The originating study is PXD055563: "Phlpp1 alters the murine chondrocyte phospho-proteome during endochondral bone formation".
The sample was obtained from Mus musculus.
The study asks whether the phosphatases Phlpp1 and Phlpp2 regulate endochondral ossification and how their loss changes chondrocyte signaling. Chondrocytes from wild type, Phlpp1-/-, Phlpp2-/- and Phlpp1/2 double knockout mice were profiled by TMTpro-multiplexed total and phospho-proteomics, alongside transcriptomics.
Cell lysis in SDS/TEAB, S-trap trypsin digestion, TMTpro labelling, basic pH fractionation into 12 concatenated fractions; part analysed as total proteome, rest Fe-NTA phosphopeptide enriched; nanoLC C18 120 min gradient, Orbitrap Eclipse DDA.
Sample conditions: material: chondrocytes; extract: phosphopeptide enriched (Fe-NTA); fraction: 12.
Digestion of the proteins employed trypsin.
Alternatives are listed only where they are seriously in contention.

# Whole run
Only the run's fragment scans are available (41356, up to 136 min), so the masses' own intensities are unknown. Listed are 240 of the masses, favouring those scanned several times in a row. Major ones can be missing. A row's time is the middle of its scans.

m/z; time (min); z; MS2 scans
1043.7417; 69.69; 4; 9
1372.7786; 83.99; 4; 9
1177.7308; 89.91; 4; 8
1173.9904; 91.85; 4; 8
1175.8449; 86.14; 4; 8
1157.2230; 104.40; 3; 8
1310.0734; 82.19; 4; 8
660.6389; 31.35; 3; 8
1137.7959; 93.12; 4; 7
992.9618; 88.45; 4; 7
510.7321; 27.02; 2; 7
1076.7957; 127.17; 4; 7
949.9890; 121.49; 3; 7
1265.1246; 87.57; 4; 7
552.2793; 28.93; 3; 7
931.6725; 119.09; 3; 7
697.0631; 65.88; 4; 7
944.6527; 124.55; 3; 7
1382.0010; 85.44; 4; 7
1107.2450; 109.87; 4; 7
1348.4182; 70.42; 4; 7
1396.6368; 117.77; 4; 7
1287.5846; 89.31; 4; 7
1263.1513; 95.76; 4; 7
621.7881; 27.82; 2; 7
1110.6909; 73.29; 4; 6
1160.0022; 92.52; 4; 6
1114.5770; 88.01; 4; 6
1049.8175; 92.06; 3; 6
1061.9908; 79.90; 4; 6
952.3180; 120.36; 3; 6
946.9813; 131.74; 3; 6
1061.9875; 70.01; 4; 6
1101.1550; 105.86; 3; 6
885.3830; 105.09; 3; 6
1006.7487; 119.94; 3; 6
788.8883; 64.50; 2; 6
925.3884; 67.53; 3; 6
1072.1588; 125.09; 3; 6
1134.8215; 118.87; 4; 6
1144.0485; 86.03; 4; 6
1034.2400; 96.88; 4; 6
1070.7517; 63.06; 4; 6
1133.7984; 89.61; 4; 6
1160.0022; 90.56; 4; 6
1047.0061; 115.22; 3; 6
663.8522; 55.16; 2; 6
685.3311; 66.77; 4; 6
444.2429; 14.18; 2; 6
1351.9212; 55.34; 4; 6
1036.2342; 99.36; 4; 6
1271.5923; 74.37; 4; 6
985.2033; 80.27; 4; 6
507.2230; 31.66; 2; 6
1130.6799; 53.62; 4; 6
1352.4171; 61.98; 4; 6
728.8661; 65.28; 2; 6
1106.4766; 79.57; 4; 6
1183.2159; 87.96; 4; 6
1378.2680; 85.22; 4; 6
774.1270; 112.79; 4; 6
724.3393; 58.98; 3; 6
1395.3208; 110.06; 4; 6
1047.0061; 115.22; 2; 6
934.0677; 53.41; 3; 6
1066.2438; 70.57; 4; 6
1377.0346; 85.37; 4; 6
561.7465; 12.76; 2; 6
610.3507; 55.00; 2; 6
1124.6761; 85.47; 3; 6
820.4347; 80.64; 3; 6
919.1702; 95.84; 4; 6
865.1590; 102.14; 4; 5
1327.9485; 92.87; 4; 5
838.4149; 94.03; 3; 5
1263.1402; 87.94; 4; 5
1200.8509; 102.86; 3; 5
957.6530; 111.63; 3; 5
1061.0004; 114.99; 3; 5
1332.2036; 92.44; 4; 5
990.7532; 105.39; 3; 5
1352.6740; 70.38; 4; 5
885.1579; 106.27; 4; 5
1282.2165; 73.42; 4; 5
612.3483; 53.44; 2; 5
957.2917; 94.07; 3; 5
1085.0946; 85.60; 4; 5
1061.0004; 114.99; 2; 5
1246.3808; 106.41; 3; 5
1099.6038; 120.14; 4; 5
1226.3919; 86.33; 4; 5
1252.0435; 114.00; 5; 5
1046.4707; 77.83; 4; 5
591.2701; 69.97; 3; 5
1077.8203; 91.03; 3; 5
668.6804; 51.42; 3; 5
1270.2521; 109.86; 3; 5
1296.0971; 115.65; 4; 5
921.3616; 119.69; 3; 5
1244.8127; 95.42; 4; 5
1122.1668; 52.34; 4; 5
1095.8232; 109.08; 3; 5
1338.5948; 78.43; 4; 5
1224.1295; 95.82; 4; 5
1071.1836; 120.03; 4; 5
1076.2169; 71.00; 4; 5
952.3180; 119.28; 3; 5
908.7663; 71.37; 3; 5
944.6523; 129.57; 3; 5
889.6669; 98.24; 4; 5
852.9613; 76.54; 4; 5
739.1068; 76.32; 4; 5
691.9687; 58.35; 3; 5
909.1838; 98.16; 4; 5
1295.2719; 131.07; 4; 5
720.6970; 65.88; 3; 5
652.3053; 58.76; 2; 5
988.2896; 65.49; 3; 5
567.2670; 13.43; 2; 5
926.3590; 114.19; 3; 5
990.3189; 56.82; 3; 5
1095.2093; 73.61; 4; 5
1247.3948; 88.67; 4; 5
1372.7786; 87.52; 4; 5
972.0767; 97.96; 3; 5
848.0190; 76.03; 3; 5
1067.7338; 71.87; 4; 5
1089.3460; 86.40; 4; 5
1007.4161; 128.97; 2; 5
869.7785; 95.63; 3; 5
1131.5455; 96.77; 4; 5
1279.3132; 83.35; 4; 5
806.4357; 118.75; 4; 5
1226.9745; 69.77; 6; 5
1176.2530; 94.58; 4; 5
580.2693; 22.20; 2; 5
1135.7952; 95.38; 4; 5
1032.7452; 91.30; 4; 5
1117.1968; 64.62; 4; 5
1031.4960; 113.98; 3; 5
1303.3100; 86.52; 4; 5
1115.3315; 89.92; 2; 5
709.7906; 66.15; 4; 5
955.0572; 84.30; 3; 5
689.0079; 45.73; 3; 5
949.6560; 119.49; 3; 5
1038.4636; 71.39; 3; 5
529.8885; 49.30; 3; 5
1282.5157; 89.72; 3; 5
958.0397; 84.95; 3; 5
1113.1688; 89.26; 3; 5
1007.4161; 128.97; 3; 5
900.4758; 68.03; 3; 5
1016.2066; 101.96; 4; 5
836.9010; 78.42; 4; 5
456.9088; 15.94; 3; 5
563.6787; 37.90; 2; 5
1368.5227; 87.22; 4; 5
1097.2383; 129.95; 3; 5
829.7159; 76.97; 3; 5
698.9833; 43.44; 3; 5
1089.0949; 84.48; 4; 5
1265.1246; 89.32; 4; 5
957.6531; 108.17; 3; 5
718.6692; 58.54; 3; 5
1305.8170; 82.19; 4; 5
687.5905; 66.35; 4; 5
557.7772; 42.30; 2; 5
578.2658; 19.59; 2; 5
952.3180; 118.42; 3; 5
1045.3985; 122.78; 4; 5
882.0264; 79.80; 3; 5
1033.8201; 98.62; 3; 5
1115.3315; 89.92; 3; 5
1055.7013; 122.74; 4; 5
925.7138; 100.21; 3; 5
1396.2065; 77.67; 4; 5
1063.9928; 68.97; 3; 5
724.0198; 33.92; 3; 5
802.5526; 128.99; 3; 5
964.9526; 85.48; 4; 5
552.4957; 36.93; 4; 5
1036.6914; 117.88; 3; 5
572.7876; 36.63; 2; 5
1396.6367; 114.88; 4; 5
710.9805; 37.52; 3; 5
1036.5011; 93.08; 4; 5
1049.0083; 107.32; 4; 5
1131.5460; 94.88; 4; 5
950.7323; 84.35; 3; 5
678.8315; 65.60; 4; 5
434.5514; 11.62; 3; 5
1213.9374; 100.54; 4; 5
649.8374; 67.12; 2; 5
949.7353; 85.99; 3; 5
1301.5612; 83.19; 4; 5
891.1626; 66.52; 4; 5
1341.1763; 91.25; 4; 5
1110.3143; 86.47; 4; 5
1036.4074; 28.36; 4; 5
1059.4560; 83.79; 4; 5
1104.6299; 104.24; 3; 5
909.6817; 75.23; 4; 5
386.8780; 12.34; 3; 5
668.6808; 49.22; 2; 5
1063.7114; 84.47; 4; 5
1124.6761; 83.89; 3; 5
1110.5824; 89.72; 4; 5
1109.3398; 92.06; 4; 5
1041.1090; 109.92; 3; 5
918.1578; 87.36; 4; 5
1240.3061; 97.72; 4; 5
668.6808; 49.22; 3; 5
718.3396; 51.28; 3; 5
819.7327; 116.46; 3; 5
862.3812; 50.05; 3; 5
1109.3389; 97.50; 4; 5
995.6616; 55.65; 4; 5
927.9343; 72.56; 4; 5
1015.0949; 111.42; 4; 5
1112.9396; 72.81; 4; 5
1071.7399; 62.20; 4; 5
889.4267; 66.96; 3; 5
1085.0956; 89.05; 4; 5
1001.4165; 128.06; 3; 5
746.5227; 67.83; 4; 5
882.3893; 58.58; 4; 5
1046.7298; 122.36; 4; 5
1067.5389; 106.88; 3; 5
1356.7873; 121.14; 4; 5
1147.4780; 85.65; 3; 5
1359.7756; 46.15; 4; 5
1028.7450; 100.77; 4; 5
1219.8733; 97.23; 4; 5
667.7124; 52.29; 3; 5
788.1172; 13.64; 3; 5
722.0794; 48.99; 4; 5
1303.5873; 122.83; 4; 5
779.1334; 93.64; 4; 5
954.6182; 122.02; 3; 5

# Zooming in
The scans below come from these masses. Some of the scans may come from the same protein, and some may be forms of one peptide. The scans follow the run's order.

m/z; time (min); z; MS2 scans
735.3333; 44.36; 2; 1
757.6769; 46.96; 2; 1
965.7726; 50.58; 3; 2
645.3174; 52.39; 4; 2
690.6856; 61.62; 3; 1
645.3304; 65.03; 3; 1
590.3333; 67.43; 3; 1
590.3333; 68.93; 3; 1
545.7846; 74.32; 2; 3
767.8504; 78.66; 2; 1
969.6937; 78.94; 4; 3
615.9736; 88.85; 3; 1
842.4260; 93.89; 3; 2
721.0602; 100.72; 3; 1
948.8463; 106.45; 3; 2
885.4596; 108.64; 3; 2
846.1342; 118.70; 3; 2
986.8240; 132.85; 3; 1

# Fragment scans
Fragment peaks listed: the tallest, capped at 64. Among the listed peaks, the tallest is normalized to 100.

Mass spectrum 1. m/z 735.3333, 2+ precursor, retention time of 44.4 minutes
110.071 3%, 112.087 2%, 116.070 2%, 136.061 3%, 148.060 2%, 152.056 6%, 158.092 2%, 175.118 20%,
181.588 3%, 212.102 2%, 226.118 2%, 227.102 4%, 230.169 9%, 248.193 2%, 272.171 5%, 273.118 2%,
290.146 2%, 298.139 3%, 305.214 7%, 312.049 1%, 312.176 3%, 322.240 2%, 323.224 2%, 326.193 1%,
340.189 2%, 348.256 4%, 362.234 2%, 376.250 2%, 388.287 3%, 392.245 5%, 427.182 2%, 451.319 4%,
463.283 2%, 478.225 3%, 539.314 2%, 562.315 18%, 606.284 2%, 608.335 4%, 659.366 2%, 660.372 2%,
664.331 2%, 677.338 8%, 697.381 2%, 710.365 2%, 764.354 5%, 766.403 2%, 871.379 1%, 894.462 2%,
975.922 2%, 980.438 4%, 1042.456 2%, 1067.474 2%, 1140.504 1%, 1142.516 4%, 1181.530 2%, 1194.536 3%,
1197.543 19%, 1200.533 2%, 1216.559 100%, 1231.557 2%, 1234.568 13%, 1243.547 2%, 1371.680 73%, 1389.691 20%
Fragment annotation:
y1	175.12
y2	290.15
y4	478.23
y5	606.28
y7	764.35
b1	392.25
b2	539.31
y1-NH3	158.09
y2-NH3	273.12
y9-H3PO4	980.44
b3-H3PO4	608.34
b5-H3PO4	766.40
b6-H3PO4	894.46
immonium R-NH3	112.09
tag ion	305.21
ID: [TMTpro]-SFS[Phospho]ASQSTDR - moderate, 80%; else [TMTpro]-SFSAS[Phospho]QSTDR - very weak, 5%

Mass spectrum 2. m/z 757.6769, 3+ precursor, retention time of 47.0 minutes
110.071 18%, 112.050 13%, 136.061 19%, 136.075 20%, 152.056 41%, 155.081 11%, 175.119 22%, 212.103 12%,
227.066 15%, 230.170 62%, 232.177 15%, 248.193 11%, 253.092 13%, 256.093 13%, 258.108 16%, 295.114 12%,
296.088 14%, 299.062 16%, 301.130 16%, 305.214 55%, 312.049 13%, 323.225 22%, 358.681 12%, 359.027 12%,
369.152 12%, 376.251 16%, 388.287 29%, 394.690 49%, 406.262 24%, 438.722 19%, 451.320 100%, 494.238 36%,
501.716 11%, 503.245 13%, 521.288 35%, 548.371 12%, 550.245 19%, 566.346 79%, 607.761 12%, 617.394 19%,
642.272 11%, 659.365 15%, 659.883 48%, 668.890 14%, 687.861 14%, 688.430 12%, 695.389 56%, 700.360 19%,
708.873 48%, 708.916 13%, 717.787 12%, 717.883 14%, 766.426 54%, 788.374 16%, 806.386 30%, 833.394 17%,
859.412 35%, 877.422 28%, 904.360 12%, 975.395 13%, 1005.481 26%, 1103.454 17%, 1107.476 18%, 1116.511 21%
Fragment annotation:
y1	451.32
y2	566.35
y3	695.39
y4	766.43
b1	406.26
b2	521.29
b5	904.36
b6	975.40
b7	1103.45
b5-H3PO4	806.39
b6-H3PO4	877.42
b7-H3PO4	1005.48
tag ion	305.21
ID: [TMTpro]-TDTS[Phospho]DAQEDSAAEDK[TMTpro] - moderate, 65%; else [TMTpro]-TDT[Phospho]SDAQEDSAAEDK[TMTpro] - very weak, 30%

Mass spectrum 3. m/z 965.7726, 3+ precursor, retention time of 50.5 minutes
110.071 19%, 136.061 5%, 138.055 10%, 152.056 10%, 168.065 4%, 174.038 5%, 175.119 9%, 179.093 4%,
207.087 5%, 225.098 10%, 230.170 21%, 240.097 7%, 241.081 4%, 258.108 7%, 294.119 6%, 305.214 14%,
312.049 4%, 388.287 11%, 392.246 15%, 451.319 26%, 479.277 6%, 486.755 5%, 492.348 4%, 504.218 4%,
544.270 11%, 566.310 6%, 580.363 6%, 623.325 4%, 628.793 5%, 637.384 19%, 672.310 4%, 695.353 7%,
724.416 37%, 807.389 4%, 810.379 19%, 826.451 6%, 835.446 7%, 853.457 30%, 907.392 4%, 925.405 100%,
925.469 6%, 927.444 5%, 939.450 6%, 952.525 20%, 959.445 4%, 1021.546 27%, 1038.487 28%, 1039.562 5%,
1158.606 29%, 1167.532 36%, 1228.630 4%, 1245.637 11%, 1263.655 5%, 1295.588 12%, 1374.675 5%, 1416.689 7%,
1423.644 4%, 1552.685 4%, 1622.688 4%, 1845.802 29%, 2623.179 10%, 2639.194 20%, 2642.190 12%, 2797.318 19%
Fragment annotation:
y1	451.32
y2	580.36
y3	637.38
y4	724.42
y5	853.46
y6	952.53
y8^2	628.79
y9^2	672.31
b1	392.25
b2	479.28
b3	566.31
b4	695.35
b5	810.38
b6	925.41
b7	1038.49
b8	1167.53
b9	1295.59
b10	1423.64
b11	1552.69
y5-H2O	835.45
y7-H3PO4	1021.55
y8-H3PO4	1158.61
y9-H3PO4	1245.64
y9-H3PO4^2	623.33
y10-H3PO4	1374.68
b6-H2O	907.39
b12-NH3	1622.69
b14-H3PO4	1845.80
internal SH-H2O	207.09
internal SH	225.10
internal EQ-H2O	240.10
internal EQ	258.11
immonium H	110.07
tag ion	305.21
ID: [TMTpro]-SSSEDDIEQQESHS[Phospho]VESGEK[TMTpro] - strong, 90%; else [TMTpro]-SSSEDDIEQQES[Phospho]HSVESGEK[TMTpro] - very weak, 5%

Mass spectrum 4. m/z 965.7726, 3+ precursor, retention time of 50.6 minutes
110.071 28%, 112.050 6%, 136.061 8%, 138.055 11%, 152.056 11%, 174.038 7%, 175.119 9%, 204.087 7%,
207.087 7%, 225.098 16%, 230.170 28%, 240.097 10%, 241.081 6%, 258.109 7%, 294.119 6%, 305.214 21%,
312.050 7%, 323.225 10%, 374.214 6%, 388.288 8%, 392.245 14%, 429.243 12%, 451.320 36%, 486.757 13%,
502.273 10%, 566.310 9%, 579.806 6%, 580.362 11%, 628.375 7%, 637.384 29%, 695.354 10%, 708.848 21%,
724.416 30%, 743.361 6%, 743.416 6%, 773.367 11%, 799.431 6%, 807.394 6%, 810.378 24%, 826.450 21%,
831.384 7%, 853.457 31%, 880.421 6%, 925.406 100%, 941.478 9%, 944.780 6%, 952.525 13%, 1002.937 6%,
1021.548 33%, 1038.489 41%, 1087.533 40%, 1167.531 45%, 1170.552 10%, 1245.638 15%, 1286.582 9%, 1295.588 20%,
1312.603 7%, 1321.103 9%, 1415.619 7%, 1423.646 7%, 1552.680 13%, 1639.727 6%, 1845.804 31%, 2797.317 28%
The same precursor as scan 3 and at about the same time. Shared peaks include scan 3's b10, b11, y1, y2, y3, y4, y5 and y6.
Fragment annotation:
y1	451.32
y2	580.36
y3	637.38
y4	724.42
y5	853.46
y6	952.53
b1	392.25
b3	566.31
b4	695.35
b5	810.38
b6	925.41
b7	1038.49
b8	1167.53
b9	1295.59
b10	1423.65
b11	1552.68
b12	1639.73
y7-H3PO4	1021.55
y8-H3PO4^2	579.81
y9-H3PO4	1245.64
y13-H3PO4^2	880.42
b14-H3PO4	1845.80
internal SH-H2O	207.09
internal SH	225.10
internal EQ-H2O	240.10
internal EQ	258.11
immonium H	110.07
tag ion	305.21
ID: [TMTpro]-SSSEDDIEQQESHS[Phospho]VESGEK[TMTpro] - very strong, 99%

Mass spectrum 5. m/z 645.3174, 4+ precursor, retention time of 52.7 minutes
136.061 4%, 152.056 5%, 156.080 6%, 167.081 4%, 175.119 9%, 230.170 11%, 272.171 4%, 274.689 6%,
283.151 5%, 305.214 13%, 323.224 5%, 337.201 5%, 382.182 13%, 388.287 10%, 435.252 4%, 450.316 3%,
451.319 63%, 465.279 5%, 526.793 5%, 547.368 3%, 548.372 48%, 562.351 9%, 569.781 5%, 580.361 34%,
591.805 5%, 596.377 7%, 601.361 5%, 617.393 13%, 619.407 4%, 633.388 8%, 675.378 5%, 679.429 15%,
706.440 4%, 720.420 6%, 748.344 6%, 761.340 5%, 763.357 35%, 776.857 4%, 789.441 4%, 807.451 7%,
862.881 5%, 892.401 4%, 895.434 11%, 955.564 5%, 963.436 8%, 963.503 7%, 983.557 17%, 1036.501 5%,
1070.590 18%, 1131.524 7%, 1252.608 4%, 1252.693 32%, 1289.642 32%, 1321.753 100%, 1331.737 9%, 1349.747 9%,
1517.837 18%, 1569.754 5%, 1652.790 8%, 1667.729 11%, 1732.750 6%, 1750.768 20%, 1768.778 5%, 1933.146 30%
Fragment annotation:
y1	451.32
y2	580.36
y3	679.43
b7^2	569.78
b8	1252.61
b10^2	748.34
b11^2	776.86
b12	1667.73
b13	1768.78
y2-H2O	562.35
y14-H2O^2	963.44
b5-H2O	895.43
b12-H3PO4	1569.75
b13-H2O	1750.77
tag ion	305.21
ID: [TMTpro]-SRSPT[Phospho]PQNQDGDTMVEK[TMTpro] - weak, 50%; else [TMTpro]-SRS[Phospho]PTPQNQDGDTMVEK[TMTpro] - weak, 45%

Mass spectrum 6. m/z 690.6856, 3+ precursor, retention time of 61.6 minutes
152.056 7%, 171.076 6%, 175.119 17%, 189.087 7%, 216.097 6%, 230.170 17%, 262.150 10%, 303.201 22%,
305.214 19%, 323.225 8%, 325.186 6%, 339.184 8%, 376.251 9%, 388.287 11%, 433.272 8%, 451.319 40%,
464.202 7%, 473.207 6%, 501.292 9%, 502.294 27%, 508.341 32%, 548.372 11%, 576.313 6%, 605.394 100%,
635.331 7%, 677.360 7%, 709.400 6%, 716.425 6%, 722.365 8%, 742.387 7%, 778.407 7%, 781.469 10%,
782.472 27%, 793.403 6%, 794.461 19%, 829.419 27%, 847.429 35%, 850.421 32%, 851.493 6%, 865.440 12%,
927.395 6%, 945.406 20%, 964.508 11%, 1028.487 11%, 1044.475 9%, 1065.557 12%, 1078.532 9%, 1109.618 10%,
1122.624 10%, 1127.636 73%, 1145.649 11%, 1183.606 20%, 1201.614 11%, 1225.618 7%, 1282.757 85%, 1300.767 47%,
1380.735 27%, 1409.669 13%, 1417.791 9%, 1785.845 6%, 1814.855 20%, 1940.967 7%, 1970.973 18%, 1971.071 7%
Fragment annotation:
y1	451.32
y2	508.34
y3	605.39
y3^2	303.20
b1	376.25
y4-NH3	716.43
b3-H3PO4	576.31
b4-H3PO4	677.36
b5-H3PO4	778.41
b6-H3PO4	865.44
b6-H2O	945.41
b7-H3PO4	964.51
b7-H2O	1044.48
b8-H3PO4	1065.56
tag ion	305.21
ID: [TMTpro]-AMS[Phospho]TTSVTSSQPGK[TMTpro] - strong, 85%; else [TMTpro]-AMST[Phospho]TSVTSSQPGK[TMTpro] - very weak, 10%

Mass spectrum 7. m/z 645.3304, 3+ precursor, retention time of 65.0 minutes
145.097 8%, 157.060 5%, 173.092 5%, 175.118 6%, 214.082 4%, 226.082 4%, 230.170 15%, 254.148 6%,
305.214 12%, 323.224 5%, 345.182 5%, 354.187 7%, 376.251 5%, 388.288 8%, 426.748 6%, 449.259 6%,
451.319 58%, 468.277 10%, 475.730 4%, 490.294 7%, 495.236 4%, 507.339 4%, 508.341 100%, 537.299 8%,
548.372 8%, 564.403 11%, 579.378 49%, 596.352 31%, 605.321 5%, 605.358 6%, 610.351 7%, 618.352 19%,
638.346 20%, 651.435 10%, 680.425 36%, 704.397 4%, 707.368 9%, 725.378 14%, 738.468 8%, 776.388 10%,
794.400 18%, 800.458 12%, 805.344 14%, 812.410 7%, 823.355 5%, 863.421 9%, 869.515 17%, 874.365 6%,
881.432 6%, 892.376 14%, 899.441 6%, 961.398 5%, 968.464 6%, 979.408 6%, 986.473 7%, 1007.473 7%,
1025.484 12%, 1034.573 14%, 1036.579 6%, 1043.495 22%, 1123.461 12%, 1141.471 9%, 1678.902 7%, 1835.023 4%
Fragment annotation:
y1	451.32
y2	508.34
y3	579.38
y4	680.43
b1	468.28
b4	823.36
b8	1141.47
b2-H3PO4	537.30
b3-H3PO4	638.35
b4-H3PO4	725.38
b4-H2O	805.34
b5-H3PO4	812.41
b5-H2O	892.38
b6-H3PO4	899.44
b6-H2O	979.41
b7-H3PO4	986.47
b8-H3PO4	1043.50
b8-H2O	1123.46
internal TA-CO	145.10
internal TA	173.09
tag ion	305.21
ID: [TMTpro]-YS[Phospho]TSSSSGLTAGK[TMTpro] - strong, 90%; else [TMTpro]-YST[Phospho]SSSSGLTAGK[TMTpro] - very weak, 5%

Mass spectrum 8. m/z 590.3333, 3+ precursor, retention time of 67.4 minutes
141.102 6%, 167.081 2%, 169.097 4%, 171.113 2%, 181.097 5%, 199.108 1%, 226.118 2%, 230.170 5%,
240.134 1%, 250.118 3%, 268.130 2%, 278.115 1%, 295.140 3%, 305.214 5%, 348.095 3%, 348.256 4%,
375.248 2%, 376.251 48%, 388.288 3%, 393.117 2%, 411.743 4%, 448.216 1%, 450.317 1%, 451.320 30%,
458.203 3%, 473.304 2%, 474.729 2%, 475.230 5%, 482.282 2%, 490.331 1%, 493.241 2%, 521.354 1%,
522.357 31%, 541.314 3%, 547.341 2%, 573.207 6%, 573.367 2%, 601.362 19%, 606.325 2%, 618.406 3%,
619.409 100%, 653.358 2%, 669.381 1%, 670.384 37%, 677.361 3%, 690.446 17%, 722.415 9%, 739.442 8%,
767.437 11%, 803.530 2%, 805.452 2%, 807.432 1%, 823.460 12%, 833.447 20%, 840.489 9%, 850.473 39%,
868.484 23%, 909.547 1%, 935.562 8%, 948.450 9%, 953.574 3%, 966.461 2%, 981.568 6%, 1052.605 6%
Fragment annotation:
y1	451.32
y2	522.36
y3	619.41
y4	690.45
y5	803.53
b1	376.25
b2	473.30
b3	601.36
b6	966.46
b4-H3PO4	670.38
b5-H3PO4	767.44
b6-H3PO4	868.48
b6-H2O	948.45
b7-H3PO4	981.57
b8-H3PO4	1052.61
a1	348.26
a3	573.37
internal AP-CO	141.10
internal AP	169.10
internal PT-CO	171.11
internal PT-H2O	181.10
internal PT	199.11
internal PQ	226.12
internal APA	240.13
internal PQS[Phospho]	393.12
tag ion	305.21
ID: [TMTpro]-APQS[Phospho]PTLAPAK[TMTpro] - very strong, 99%

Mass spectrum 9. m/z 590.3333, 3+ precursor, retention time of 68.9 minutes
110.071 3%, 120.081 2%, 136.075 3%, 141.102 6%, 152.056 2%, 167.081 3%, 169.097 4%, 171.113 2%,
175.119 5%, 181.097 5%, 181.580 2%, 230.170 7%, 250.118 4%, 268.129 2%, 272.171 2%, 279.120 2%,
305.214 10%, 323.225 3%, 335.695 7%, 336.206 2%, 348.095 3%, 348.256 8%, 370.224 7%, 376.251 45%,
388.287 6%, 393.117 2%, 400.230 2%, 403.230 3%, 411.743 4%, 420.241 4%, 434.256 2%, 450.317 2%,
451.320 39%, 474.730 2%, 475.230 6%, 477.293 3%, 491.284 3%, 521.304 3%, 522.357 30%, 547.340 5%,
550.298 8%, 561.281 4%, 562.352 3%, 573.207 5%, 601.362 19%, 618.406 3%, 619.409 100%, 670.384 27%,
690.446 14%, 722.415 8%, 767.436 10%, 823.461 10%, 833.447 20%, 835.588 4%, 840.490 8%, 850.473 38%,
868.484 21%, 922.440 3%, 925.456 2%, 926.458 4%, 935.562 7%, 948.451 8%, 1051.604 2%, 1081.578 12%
Same precursor as scan 8, but 2 min later. Shared peaks include that scan's b1, b3, y1, y2, y3 and y4.
Fragment annotation:
y1	451.32
y2	522.36
y3	619.41
y4	690.45
b1	376.25
b3	601.36
b4-H3PO4	670.38
b5-H3PO4	767.44
b6-H3PO4	868.48
b6-H2O	948.45
a1	348.26
internal AP-CO	141.10
internal AP	169.10
internal PQS[Phospho]	393.12
tag ion	305.21
ID: [TMTpro]-APQS[Phospho]PTLAPAK[TMTpro] - very strong, 99%

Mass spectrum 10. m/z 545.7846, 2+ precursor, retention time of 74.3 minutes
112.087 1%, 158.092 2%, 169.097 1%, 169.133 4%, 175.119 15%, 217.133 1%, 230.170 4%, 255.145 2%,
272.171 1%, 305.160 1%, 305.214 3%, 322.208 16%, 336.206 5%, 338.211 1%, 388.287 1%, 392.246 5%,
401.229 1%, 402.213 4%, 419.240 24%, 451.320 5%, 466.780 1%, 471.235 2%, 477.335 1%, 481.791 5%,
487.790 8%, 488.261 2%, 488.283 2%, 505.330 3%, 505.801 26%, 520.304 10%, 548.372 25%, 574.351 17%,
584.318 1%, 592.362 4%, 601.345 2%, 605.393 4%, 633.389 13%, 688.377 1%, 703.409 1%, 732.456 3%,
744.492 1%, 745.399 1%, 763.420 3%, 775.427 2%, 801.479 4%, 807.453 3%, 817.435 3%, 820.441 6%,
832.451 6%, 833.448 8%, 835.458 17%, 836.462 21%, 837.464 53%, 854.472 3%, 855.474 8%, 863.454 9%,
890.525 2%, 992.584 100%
Fragment annotation: none
ID: unidentified
Some peaks fit a peptide that may have been co-isolated: [TMTpro]-GTGIVSAPVPK[TMTpro], charge 3, m/z 545.34; its peaks: y1 451.32, b3 520.30, y2 548.37, b4 633.39, b5 732.46, y4 744.49, b7 890.53

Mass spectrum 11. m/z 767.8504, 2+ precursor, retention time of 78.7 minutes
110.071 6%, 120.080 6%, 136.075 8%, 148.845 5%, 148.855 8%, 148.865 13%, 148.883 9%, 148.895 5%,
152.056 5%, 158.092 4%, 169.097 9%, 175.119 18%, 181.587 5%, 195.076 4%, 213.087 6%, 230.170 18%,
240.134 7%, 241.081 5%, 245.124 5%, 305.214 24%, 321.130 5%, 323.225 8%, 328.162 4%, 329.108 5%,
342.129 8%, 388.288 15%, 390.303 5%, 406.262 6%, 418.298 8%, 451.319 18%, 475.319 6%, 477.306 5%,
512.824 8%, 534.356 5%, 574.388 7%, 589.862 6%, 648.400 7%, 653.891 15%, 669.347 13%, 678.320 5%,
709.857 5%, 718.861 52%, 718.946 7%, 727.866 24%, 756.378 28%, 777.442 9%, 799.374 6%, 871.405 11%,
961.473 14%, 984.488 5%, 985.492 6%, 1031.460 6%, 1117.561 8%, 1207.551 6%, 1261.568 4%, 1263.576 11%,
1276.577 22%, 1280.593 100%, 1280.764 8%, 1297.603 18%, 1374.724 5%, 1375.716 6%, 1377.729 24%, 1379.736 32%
Fragment annotation:
y1	175.12
y7	799.37
b1	406.26
y1-NH3	158.09
y2-NH3	245.12
y9-H3PO4	1031.46
prec-H3PO4^2	718.86
immonium F	120.08
immonium Y	136.08
tag ion	305.21
ID: [TMTpro]-TYS[Phospho]FTSAMSR - moderate, 70%; else [TMTpro]-TY[Phospho]SFTSAMSR - very weak, 10%

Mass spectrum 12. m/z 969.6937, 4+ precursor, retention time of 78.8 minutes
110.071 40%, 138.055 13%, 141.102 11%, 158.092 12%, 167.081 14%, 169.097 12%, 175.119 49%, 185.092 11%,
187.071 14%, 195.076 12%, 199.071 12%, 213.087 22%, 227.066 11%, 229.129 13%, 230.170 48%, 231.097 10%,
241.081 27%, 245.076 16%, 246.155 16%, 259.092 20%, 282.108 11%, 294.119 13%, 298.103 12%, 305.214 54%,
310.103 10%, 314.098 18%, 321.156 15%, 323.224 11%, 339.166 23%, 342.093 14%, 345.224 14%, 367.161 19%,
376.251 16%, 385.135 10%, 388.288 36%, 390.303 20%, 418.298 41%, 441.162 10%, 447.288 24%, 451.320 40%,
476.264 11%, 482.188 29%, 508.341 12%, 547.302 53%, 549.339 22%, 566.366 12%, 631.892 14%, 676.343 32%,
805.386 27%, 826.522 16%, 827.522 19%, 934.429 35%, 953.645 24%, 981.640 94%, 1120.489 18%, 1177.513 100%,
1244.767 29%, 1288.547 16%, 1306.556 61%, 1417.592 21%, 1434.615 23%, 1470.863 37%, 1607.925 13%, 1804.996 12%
Fragment annotation:
y1	175.12
y2	246.16
y3	345.22
y4	476.26
y5	547.30
y6	676.34
y7	805.39
y8	934.43
y10	1120.49
y11	1177.51
y12	1306.56
y13	1434.62
b1	418.30
b2	549.34
b3	981.64
y1-NH3	158.09
y2-NH3	229.13
y12-H2O	1288.55
y13-NH3	1417.59
b6-H3PO4	1244.77
b8-H3PO4	1470.86
b9-H3PO4	1607.93
a1	390.30
a3	953.65
internal PD-CO	185.09
internal EG	187.07
internal PD	213.09
internal EE-CO	231.10
internal EE-H2O	241.08
internal EE	259.09
immonium H	110.07
tag ion	305.21
ID: [TMTpro]-LMK[TMTpro]PPS[Phospho]PEHQS[Phospho]PDTQQEGGEEEEAMVAR - strong, 90%; else [TMTpro]-LMK[TMTpro]PPS[Phospho]PEHQSPDT[Phospho]QQEGGEEEEAMVAR - very weak, 5%

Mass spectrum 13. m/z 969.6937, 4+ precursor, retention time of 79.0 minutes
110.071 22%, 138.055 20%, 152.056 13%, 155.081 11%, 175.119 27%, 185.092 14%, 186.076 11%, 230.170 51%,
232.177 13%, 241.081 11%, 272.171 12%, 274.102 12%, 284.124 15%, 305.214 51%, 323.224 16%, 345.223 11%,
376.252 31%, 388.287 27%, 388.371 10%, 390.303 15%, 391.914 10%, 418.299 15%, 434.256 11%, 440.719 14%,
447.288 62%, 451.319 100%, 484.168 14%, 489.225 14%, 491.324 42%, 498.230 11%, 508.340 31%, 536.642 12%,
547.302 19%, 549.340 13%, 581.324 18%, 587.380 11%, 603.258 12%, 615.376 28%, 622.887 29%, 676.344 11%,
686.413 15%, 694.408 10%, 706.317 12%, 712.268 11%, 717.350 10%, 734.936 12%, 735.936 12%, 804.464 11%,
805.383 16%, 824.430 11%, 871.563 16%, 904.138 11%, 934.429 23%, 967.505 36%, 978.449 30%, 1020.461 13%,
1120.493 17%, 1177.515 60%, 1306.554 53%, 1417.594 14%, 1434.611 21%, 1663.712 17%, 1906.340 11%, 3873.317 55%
Same precursor as scan 12 and at about the same time. The peaks in common include scan 12's y5, y6, y7, y8, y10, y11, y12 and y13.
Fragment annotation:
y1	175.12
y3	345.22
y5	547.30
y6	676.34
y7	805.38
y8	934.43
y10	1120.49
y11	1177.52
y12	1306.55
y13	1434.61
y15	1663.71
b1	418.30
b2	549.34
b3^2	491.32
y13-NH3	1417.59
b6-H3PO4^2	622.89
b8-H3PO4^2	735.94
b9-H3PO4^2	804.46
a1	390.30
immonium H	110.07
tag ion	305.21
ID: [TMTpro]-LMK[TMTpro]PPS[Phospho]PEHQS[Phospho]PDTQQEGGEEEEAMVAR - very strong, 98%

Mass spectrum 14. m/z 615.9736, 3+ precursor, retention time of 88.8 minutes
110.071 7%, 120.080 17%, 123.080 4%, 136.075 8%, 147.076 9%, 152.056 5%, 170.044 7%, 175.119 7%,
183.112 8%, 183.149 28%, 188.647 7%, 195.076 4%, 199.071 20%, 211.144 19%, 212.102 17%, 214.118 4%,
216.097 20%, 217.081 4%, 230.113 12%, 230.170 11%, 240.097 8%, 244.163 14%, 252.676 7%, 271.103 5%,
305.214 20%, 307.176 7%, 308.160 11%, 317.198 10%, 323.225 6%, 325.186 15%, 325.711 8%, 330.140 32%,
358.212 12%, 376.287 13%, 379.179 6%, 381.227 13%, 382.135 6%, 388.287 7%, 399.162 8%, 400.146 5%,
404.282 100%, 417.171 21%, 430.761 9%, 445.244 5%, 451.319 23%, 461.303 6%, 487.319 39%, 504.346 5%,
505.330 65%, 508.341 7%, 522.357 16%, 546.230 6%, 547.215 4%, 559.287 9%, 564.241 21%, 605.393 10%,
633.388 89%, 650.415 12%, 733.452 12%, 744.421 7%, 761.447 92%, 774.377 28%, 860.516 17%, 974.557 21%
Fragment annotation:
y1	147.08
b1	404.28
b2	505.33
b3	633.39
b4	761.45
b5	860.52
b6	974.56
y2-H3PO4	216.10
y3-H3PO4	330.14
y4-H3PO4	417.17
y5-H3PO4	564.24
y7-H3PO4	774.38
b2-H2O	487.32
b4-NH3	744.42
a1	376.29
a3	605.39
a4	733.45
internal PI-CO	183.15
internal PI	211.14
internal NP	212.10
internal VN	214.12
internal TQ	230.11
internal NPI	325.19
internal PIF	358.21
internal PIFS	445.24
internal PIFSN	559.29
immonium F	120.08
tag ion	305.21
ID: [TMTpro]-VTQQVNPIFSNS[Phospho]Q - strong, 90%; else [TMTpro]-VTQQVNPIFS[Phospho]NSQ - very weak, 10%

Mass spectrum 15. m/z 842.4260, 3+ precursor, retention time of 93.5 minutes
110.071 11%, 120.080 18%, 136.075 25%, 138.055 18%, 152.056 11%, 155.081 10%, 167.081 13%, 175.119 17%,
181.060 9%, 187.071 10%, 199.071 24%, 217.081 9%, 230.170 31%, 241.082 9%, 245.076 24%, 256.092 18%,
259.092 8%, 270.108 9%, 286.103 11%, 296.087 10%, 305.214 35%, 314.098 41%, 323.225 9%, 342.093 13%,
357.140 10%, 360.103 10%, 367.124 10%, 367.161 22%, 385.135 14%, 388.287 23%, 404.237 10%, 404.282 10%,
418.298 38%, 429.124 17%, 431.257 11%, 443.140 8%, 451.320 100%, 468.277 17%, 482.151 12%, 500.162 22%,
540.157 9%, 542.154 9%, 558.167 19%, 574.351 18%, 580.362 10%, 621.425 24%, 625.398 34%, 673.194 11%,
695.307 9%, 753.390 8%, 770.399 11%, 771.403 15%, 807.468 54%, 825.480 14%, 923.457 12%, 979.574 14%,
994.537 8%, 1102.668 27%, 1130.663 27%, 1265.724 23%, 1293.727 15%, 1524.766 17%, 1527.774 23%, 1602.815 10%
Fragment annotation:
y1	451.32
y3	621.43
y6	994.54
y11^2	753.39
y12	1602.82
b1	418.30
b6	923.46
y5-H2O^2	431.26
b3-H3PO4	574.35
b6-H3PO4	825.48
internal PGD	270.11
internal PPGD	367.16
tag ion	305.21
ID: [TMTpro]-ISS[Phospho]PPGPPGDLEDEEGLK[TMTpro] - strong, 85%; else [TMTpro]-IS[Phospho]SPPGPPGDLEDEEGLK[TMTpro] - very weak, 5%

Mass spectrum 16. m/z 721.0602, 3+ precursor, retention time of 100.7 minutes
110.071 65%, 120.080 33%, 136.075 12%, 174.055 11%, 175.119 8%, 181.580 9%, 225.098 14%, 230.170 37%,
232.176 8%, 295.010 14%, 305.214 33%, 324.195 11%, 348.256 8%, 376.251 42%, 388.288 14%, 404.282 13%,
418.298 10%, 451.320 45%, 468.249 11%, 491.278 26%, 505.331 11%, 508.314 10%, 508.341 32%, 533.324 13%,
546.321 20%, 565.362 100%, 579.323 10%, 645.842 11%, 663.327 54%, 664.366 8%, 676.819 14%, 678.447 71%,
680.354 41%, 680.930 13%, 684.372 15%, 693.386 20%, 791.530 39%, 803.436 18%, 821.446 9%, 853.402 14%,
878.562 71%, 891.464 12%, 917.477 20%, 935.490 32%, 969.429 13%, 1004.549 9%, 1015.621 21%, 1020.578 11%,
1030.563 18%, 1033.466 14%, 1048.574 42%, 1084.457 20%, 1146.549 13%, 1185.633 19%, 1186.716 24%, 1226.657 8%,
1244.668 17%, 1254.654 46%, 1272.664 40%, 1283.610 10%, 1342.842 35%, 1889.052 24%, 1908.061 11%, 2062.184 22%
Fragment annotation:
y1	451.32
y2	508.34
y3	565.36
y4	678.45
y5	791.53
y6	878.56
y7	1015.62
y7^2	508.31
b1	376.25
b6	1033.47
b7	1146.55
b8	1283.61
b3-H3PO4	546.32
b4-H3PO4	693.39
b5-H3PO4	821.45
b6-H3PO4	935.49
b7-H3PO4	1048.57
b8-H3PO4	1185.63
b9-H3PO4	1272.66
b9-H2O^2	676.82
a1	348.26
internal HS	225.10
immonium H	110.07
immonium F	120.08
tag ion	305.21
ID: [TMTpro]-ATS[Phospho]FQNLHSLLGGK[TMTpro] - moderate, 80%; else [TMTpro]-AT[Phospho]SFQNLHSLLGGK[TMTpro] - very weak, 20%

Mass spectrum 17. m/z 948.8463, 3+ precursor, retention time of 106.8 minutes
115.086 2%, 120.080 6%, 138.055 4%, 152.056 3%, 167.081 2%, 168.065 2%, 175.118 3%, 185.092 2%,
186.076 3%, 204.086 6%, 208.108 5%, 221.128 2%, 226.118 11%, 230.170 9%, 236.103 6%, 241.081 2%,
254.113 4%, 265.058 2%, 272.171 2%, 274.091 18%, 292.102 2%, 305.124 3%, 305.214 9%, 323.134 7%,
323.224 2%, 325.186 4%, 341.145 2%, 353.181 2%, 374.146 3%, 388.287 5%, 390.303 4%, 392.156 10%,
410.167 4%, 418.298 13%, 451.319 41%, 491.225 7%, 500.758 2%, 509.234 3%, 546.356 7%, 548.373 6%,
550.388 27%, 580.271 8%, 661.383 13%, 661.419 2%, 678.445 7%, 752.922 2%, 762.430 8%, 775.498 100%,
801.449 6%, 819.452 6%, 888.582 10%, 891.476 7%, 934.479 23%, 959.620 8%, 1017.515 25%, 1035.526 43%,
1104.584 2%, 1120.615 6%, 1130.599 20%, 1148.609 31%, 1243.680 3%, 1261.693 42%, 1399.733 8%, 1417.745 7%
Fragment annotation:
y1	451.32
y2	550.39
y3	678.45
y4	775.50
y5	888.58
y6	959.62
b1	418.30
b2	546.36
b3	661.38
b4	762.43
b5	819.45
b6	934.48
b7	1035.53
b8	1148.61
b9	1261.69
y3-NH3	661.42
b7-H2O	1017.52
b8-H2O	1130.60
b9-H2O	1243.68
b11-H3PO4	1417.75
a1	390.30
a8	1120.62
internal PS-H2O	167.08
internal PS	185.09
internal PQ	226.12
internal S[Phospho]P	265.06
internal PQV	325.19
tag ion	305.21
ID: [TMTpro]-IQDTGDTILSS[Phospho]PSSVALPQVK[TMTpro] - moderate, 70%; else [TMTpro]-IQDTGDTILSSPSS[Phospho]VALPQVK[TMTpro] - very weak, 10%; else [TMTpro]-IQDTGDTILSSPS[Phospho]SVALPQVK[TMTpro] - very weak, 10%; else [TMTpro]-IQDTGDTILS[Phospho]SPSSVALPQVK[TMTpro] - very weak, 5%

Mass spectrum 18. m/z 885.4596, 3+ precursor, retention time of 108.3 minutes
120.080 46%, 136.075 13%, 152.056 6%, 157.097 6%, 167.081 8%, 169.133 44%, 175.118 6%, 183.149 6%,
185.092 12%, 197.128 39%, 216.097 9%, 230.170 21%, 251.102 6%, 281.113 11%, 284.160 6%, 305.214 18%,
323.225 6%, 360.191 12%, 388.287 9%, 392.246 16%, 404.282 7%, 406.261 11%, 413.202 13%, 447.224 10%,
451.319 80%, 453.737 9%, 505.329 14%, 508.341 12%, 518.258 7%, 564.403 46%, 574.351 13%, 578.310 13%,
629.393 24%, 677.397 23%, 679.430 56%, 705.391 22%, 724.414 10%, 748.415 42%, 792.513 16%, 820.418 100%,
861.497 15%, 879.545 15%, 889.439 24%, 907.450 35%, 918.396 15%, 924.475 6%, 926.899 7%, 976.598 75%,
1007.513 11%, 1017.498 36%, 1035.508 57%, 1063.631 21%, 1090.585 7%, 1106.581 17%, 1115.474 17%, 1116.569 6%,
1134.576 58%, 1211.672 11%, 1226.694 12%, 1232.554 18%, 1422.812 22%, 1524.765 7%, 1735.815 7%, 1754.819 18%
Fragment annotation:
y1	451.32
y2	564.40
y3	679.43
y4	792.51
y5	879.55
y6	976.60
y7	1063.63
y8	1226.69
y10	1422.81
b1	392.25
b2	505.33
b5	918.40
b8	1232.55
b3-H3PO4	574.35
b4-H3PO4	705.39
b5-H3PO4	820.42
b6-H3PO4	907.45
b7-H3PO4	1035.51
b7-H2O	1115.47
b8-H3PO4	1134.58
internal SP-CO	157.10
internal SP-H2O	167.08
internal VP-CO	169.13
internal SP	185.09
internal VP	197.13
internal SQ	216.10
internal YS	251.10
internal PVY	360.19
internal PSID	413.20
internal PVYS	447.22
immonium Y	136.08
tag ion	305.21
ID: [TMTpro]-SLS[Phospho]MDSQVPVYSPSIDLK[TMTpro] - very strong, 99%

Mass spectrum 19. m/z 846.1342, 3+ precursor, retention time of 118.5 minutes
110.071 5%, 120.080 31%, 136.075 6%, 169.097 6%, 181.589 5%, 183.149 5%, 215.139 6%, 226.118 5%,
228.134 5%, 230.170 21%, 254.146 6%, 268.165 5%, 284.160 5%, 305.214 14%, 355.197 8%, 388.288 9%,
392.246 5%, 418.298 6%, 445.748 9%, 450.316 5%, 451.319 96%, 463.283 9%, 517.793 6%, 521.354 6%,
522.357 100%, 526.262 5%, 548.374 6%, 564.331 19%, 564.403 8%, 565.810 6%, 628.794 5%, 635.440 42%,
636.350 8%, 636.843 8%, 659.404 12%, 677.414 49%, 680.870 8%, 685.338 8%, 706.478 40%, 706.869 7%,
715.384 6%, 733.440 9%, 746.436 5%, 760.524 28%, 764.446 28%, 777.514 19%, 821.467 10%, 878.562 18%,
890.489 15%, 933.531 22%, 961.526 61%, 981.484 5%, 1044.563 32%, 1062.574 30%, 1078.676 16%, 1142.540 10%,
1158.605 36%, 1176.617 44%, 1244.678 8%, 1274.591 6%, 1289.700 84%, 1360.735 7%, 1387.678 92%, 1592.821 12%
Fragment annotation:
y1	451.32
y2	522.36
y3	635.44
y4	706.48
y5	777.51
y6	878.56
y8	1078.68
b1	392.25
b2	463.28
b3	564.33
b4	677.41
b5	764.45
b6	821.47
b10	1274.59
b11	1387.68
b4-H2O	659.40
b5-H2O	746.44
b7-H3PO4	890.49
b8-H3PO4	961.53
b9-H3PO4	1062.57
b9-H2O	1142.54
b10-H3PO4	1176.62
b11-H3PO4	1289.70
b12-H3PO4	1360.74
internal TI	215.14
internal NL	228.13
tag ion	305.21
ID: [TMTpro]-SATISGS[Phospho]ATNLASLTAALAK[TMTpro] - very strong, 99%

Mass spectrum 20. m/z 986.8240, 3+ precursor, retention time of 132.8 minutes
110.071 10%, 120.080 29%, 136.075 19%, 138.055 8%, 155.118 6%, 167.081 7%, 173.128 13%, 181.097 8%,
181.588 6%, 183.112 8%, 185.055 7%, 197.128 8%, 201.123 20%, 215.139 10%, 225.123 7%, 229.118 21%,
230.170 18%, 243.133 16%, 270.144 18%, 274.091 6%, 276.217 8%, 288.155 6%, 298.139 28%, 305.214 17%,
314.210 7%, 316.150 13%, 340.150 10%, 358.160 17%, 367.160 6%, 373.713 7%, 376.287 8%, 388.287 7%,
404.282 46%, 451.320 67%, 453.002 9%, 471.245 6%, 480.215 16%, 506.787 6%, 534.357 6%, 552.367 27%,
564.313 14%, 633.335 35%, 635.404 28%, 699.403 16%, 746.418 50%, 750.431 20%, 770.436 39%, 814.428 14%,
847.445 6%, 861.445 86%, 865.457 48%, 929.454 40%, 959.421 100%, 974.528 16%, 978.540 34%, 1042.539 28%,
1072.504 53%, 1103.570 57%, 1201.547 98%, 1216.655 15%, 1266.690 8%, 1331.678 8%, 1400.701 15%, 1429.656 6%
Fragment annotation:
y1	451.32
y2	552.37
y3	699.40
y4	814.43
y5	929.45
y6	1042.54
b1	404.28
b2	564.31
b5	959.42
b6	1072.50
b7	1201.55
b9	1429.66
y2-H2O	534.36
y3-CH4SO	635.40
y4-CH4SO	750.43
y5-CH4SO	865.46
y6-CH4SO	978.54
b3-H3PO4	633.34
b4-H3PO4	746.42
b5-H3PO4	861.45
b6-H3PO4	974.53
b7-H3PO4	1103.57
b8-H3PO4	1216.66
b9-H3PO4	1331.68
a1	376.29
internal SL-CO	173.13
internal SL-H2O	183.11
internal SL	201.12
internal LE-CO	215.14
internal LE-H2O	225.12
internal ID	229.12
internal LE	243.13
internal SLS-H2O	270.14
internal SLS	288.16
internal IDS-H2O	298.14
internal IDS	316.15
internal DLE-H2O	340.15
internal DLE	358.16
internal IDLE	471.25
tag ion	305.21
ID: [TMTpro]-VC[Carbamidomethyl]S[Phospho]IDLEIDSLSSLLDDM[Oxidation]TK[TMTpro] - very strong, 99%

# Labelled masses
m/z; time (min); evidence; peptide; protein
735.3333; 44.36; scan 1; [TMTpro]-SFS[Phospho]ASQSTDR (site uncertain); Zbtb21
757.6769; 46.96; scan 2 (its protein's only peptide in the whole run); [TMTpro]-TDTS[Phospho]DAQEDSAAEDK[TMTpro] (site uncertain); Dzip3 (rests on one peptide)
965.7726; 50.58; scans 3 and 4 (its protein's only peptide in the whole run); [TMTpro]-SSSEDDIEQQESHS[Phospho]VESGEK[TMTpro]; Nom1 (rests on one peptide)
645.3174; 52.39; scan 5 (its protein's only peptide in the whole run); [TMTpro]-SRSPT[Phospho]PQNQDGDTMVEK[TMTpro] (site uncertain); Gramd1b (rests on one peptide)
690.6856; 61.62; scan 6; [TMTpro]-AMS[Phospho]TTSVTSSQPGK[TMTpro] (site uncertain); Dbnl
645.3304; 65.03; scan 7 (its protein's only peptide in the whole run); [TMTpro]-YS[Phospho]TSSSSGLTAGK[TMTpro] (site uncertain); Immt (rests on one peptide)
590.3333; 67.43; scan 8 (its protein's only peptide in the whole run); [TMTpro]-APQS[Phospho]PTLAPAK[TMTpro]; Cxadr (rests on one peptide)
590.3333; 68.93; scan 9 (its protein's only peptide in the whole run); [TMTpro]-APQS[Phospho]PTLAPAK[TMTpro]; Cxadr (rests on one peptide)
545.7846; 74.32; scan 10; unknown; -
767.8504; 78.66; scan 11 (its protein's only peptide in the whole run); [TMTpro]-TYS[Phospho]FTSAMSR (uncertain); Ralgapa2, if the peptide is right (rests on one peptide)
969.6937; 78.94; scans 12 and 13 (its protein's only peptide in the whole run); [TMTpro]-LMK[TMTpro]PPS[Phospho]PEHQS[Phospho]PDTQQEGGEEEEAMVAR; Morc2a (rests on one peptide)
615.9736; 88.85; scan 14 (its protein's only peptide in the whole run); [TMTpro]-VTQQVNPIFSNS[Phospho]Q (site uncertain); Gmpr2 (rests on one peptide)
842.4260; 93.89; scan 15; [TMTpro]-ISS[Phospho]PPGPPGDLEDEEGLK[TMTpro] (site uncertain); Gigyf1
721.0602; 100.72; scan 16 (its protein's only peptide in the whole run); [TMTpro]-ATS[Phospho]FQNLHSLLGGK[TMTpro] (site uncertain); cDNA sequence BC034090 (A0A087WP46) (rests on one peptide)
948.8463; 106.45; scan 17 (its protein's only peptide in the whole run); [TMTpro]-IQDTGDTILSS[Phospho]PSSVALPQVK[TMTpro] (site uncertain); Nr3c1 (rests on one peptide)
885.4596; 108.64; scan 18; [TMTpro]-SLS[Phospho]MDSQVPVYSPSIDLK[TMTpro]; Zbtb21
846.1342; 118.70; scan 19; [TMTpro]-SATISGS[Phospho]ATNLASLTAALAK[TMTpro]; Kif13b
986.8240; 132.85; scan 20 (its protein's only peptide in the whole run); [TMTpro]-VC[Carbamidomethyl]S[Phospho]IDLEIDSLSSLLDDM[Oxidation]TK[TMTpro]; Zyx (rests on one peptide)

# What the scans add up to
- Scans 1 and 18: 2 peptides of Zinc finger and BTB domain containing 21 (Zbtb21, E9Q444). These scans cover residues 371-388 and 437-446 of its 1094 residues.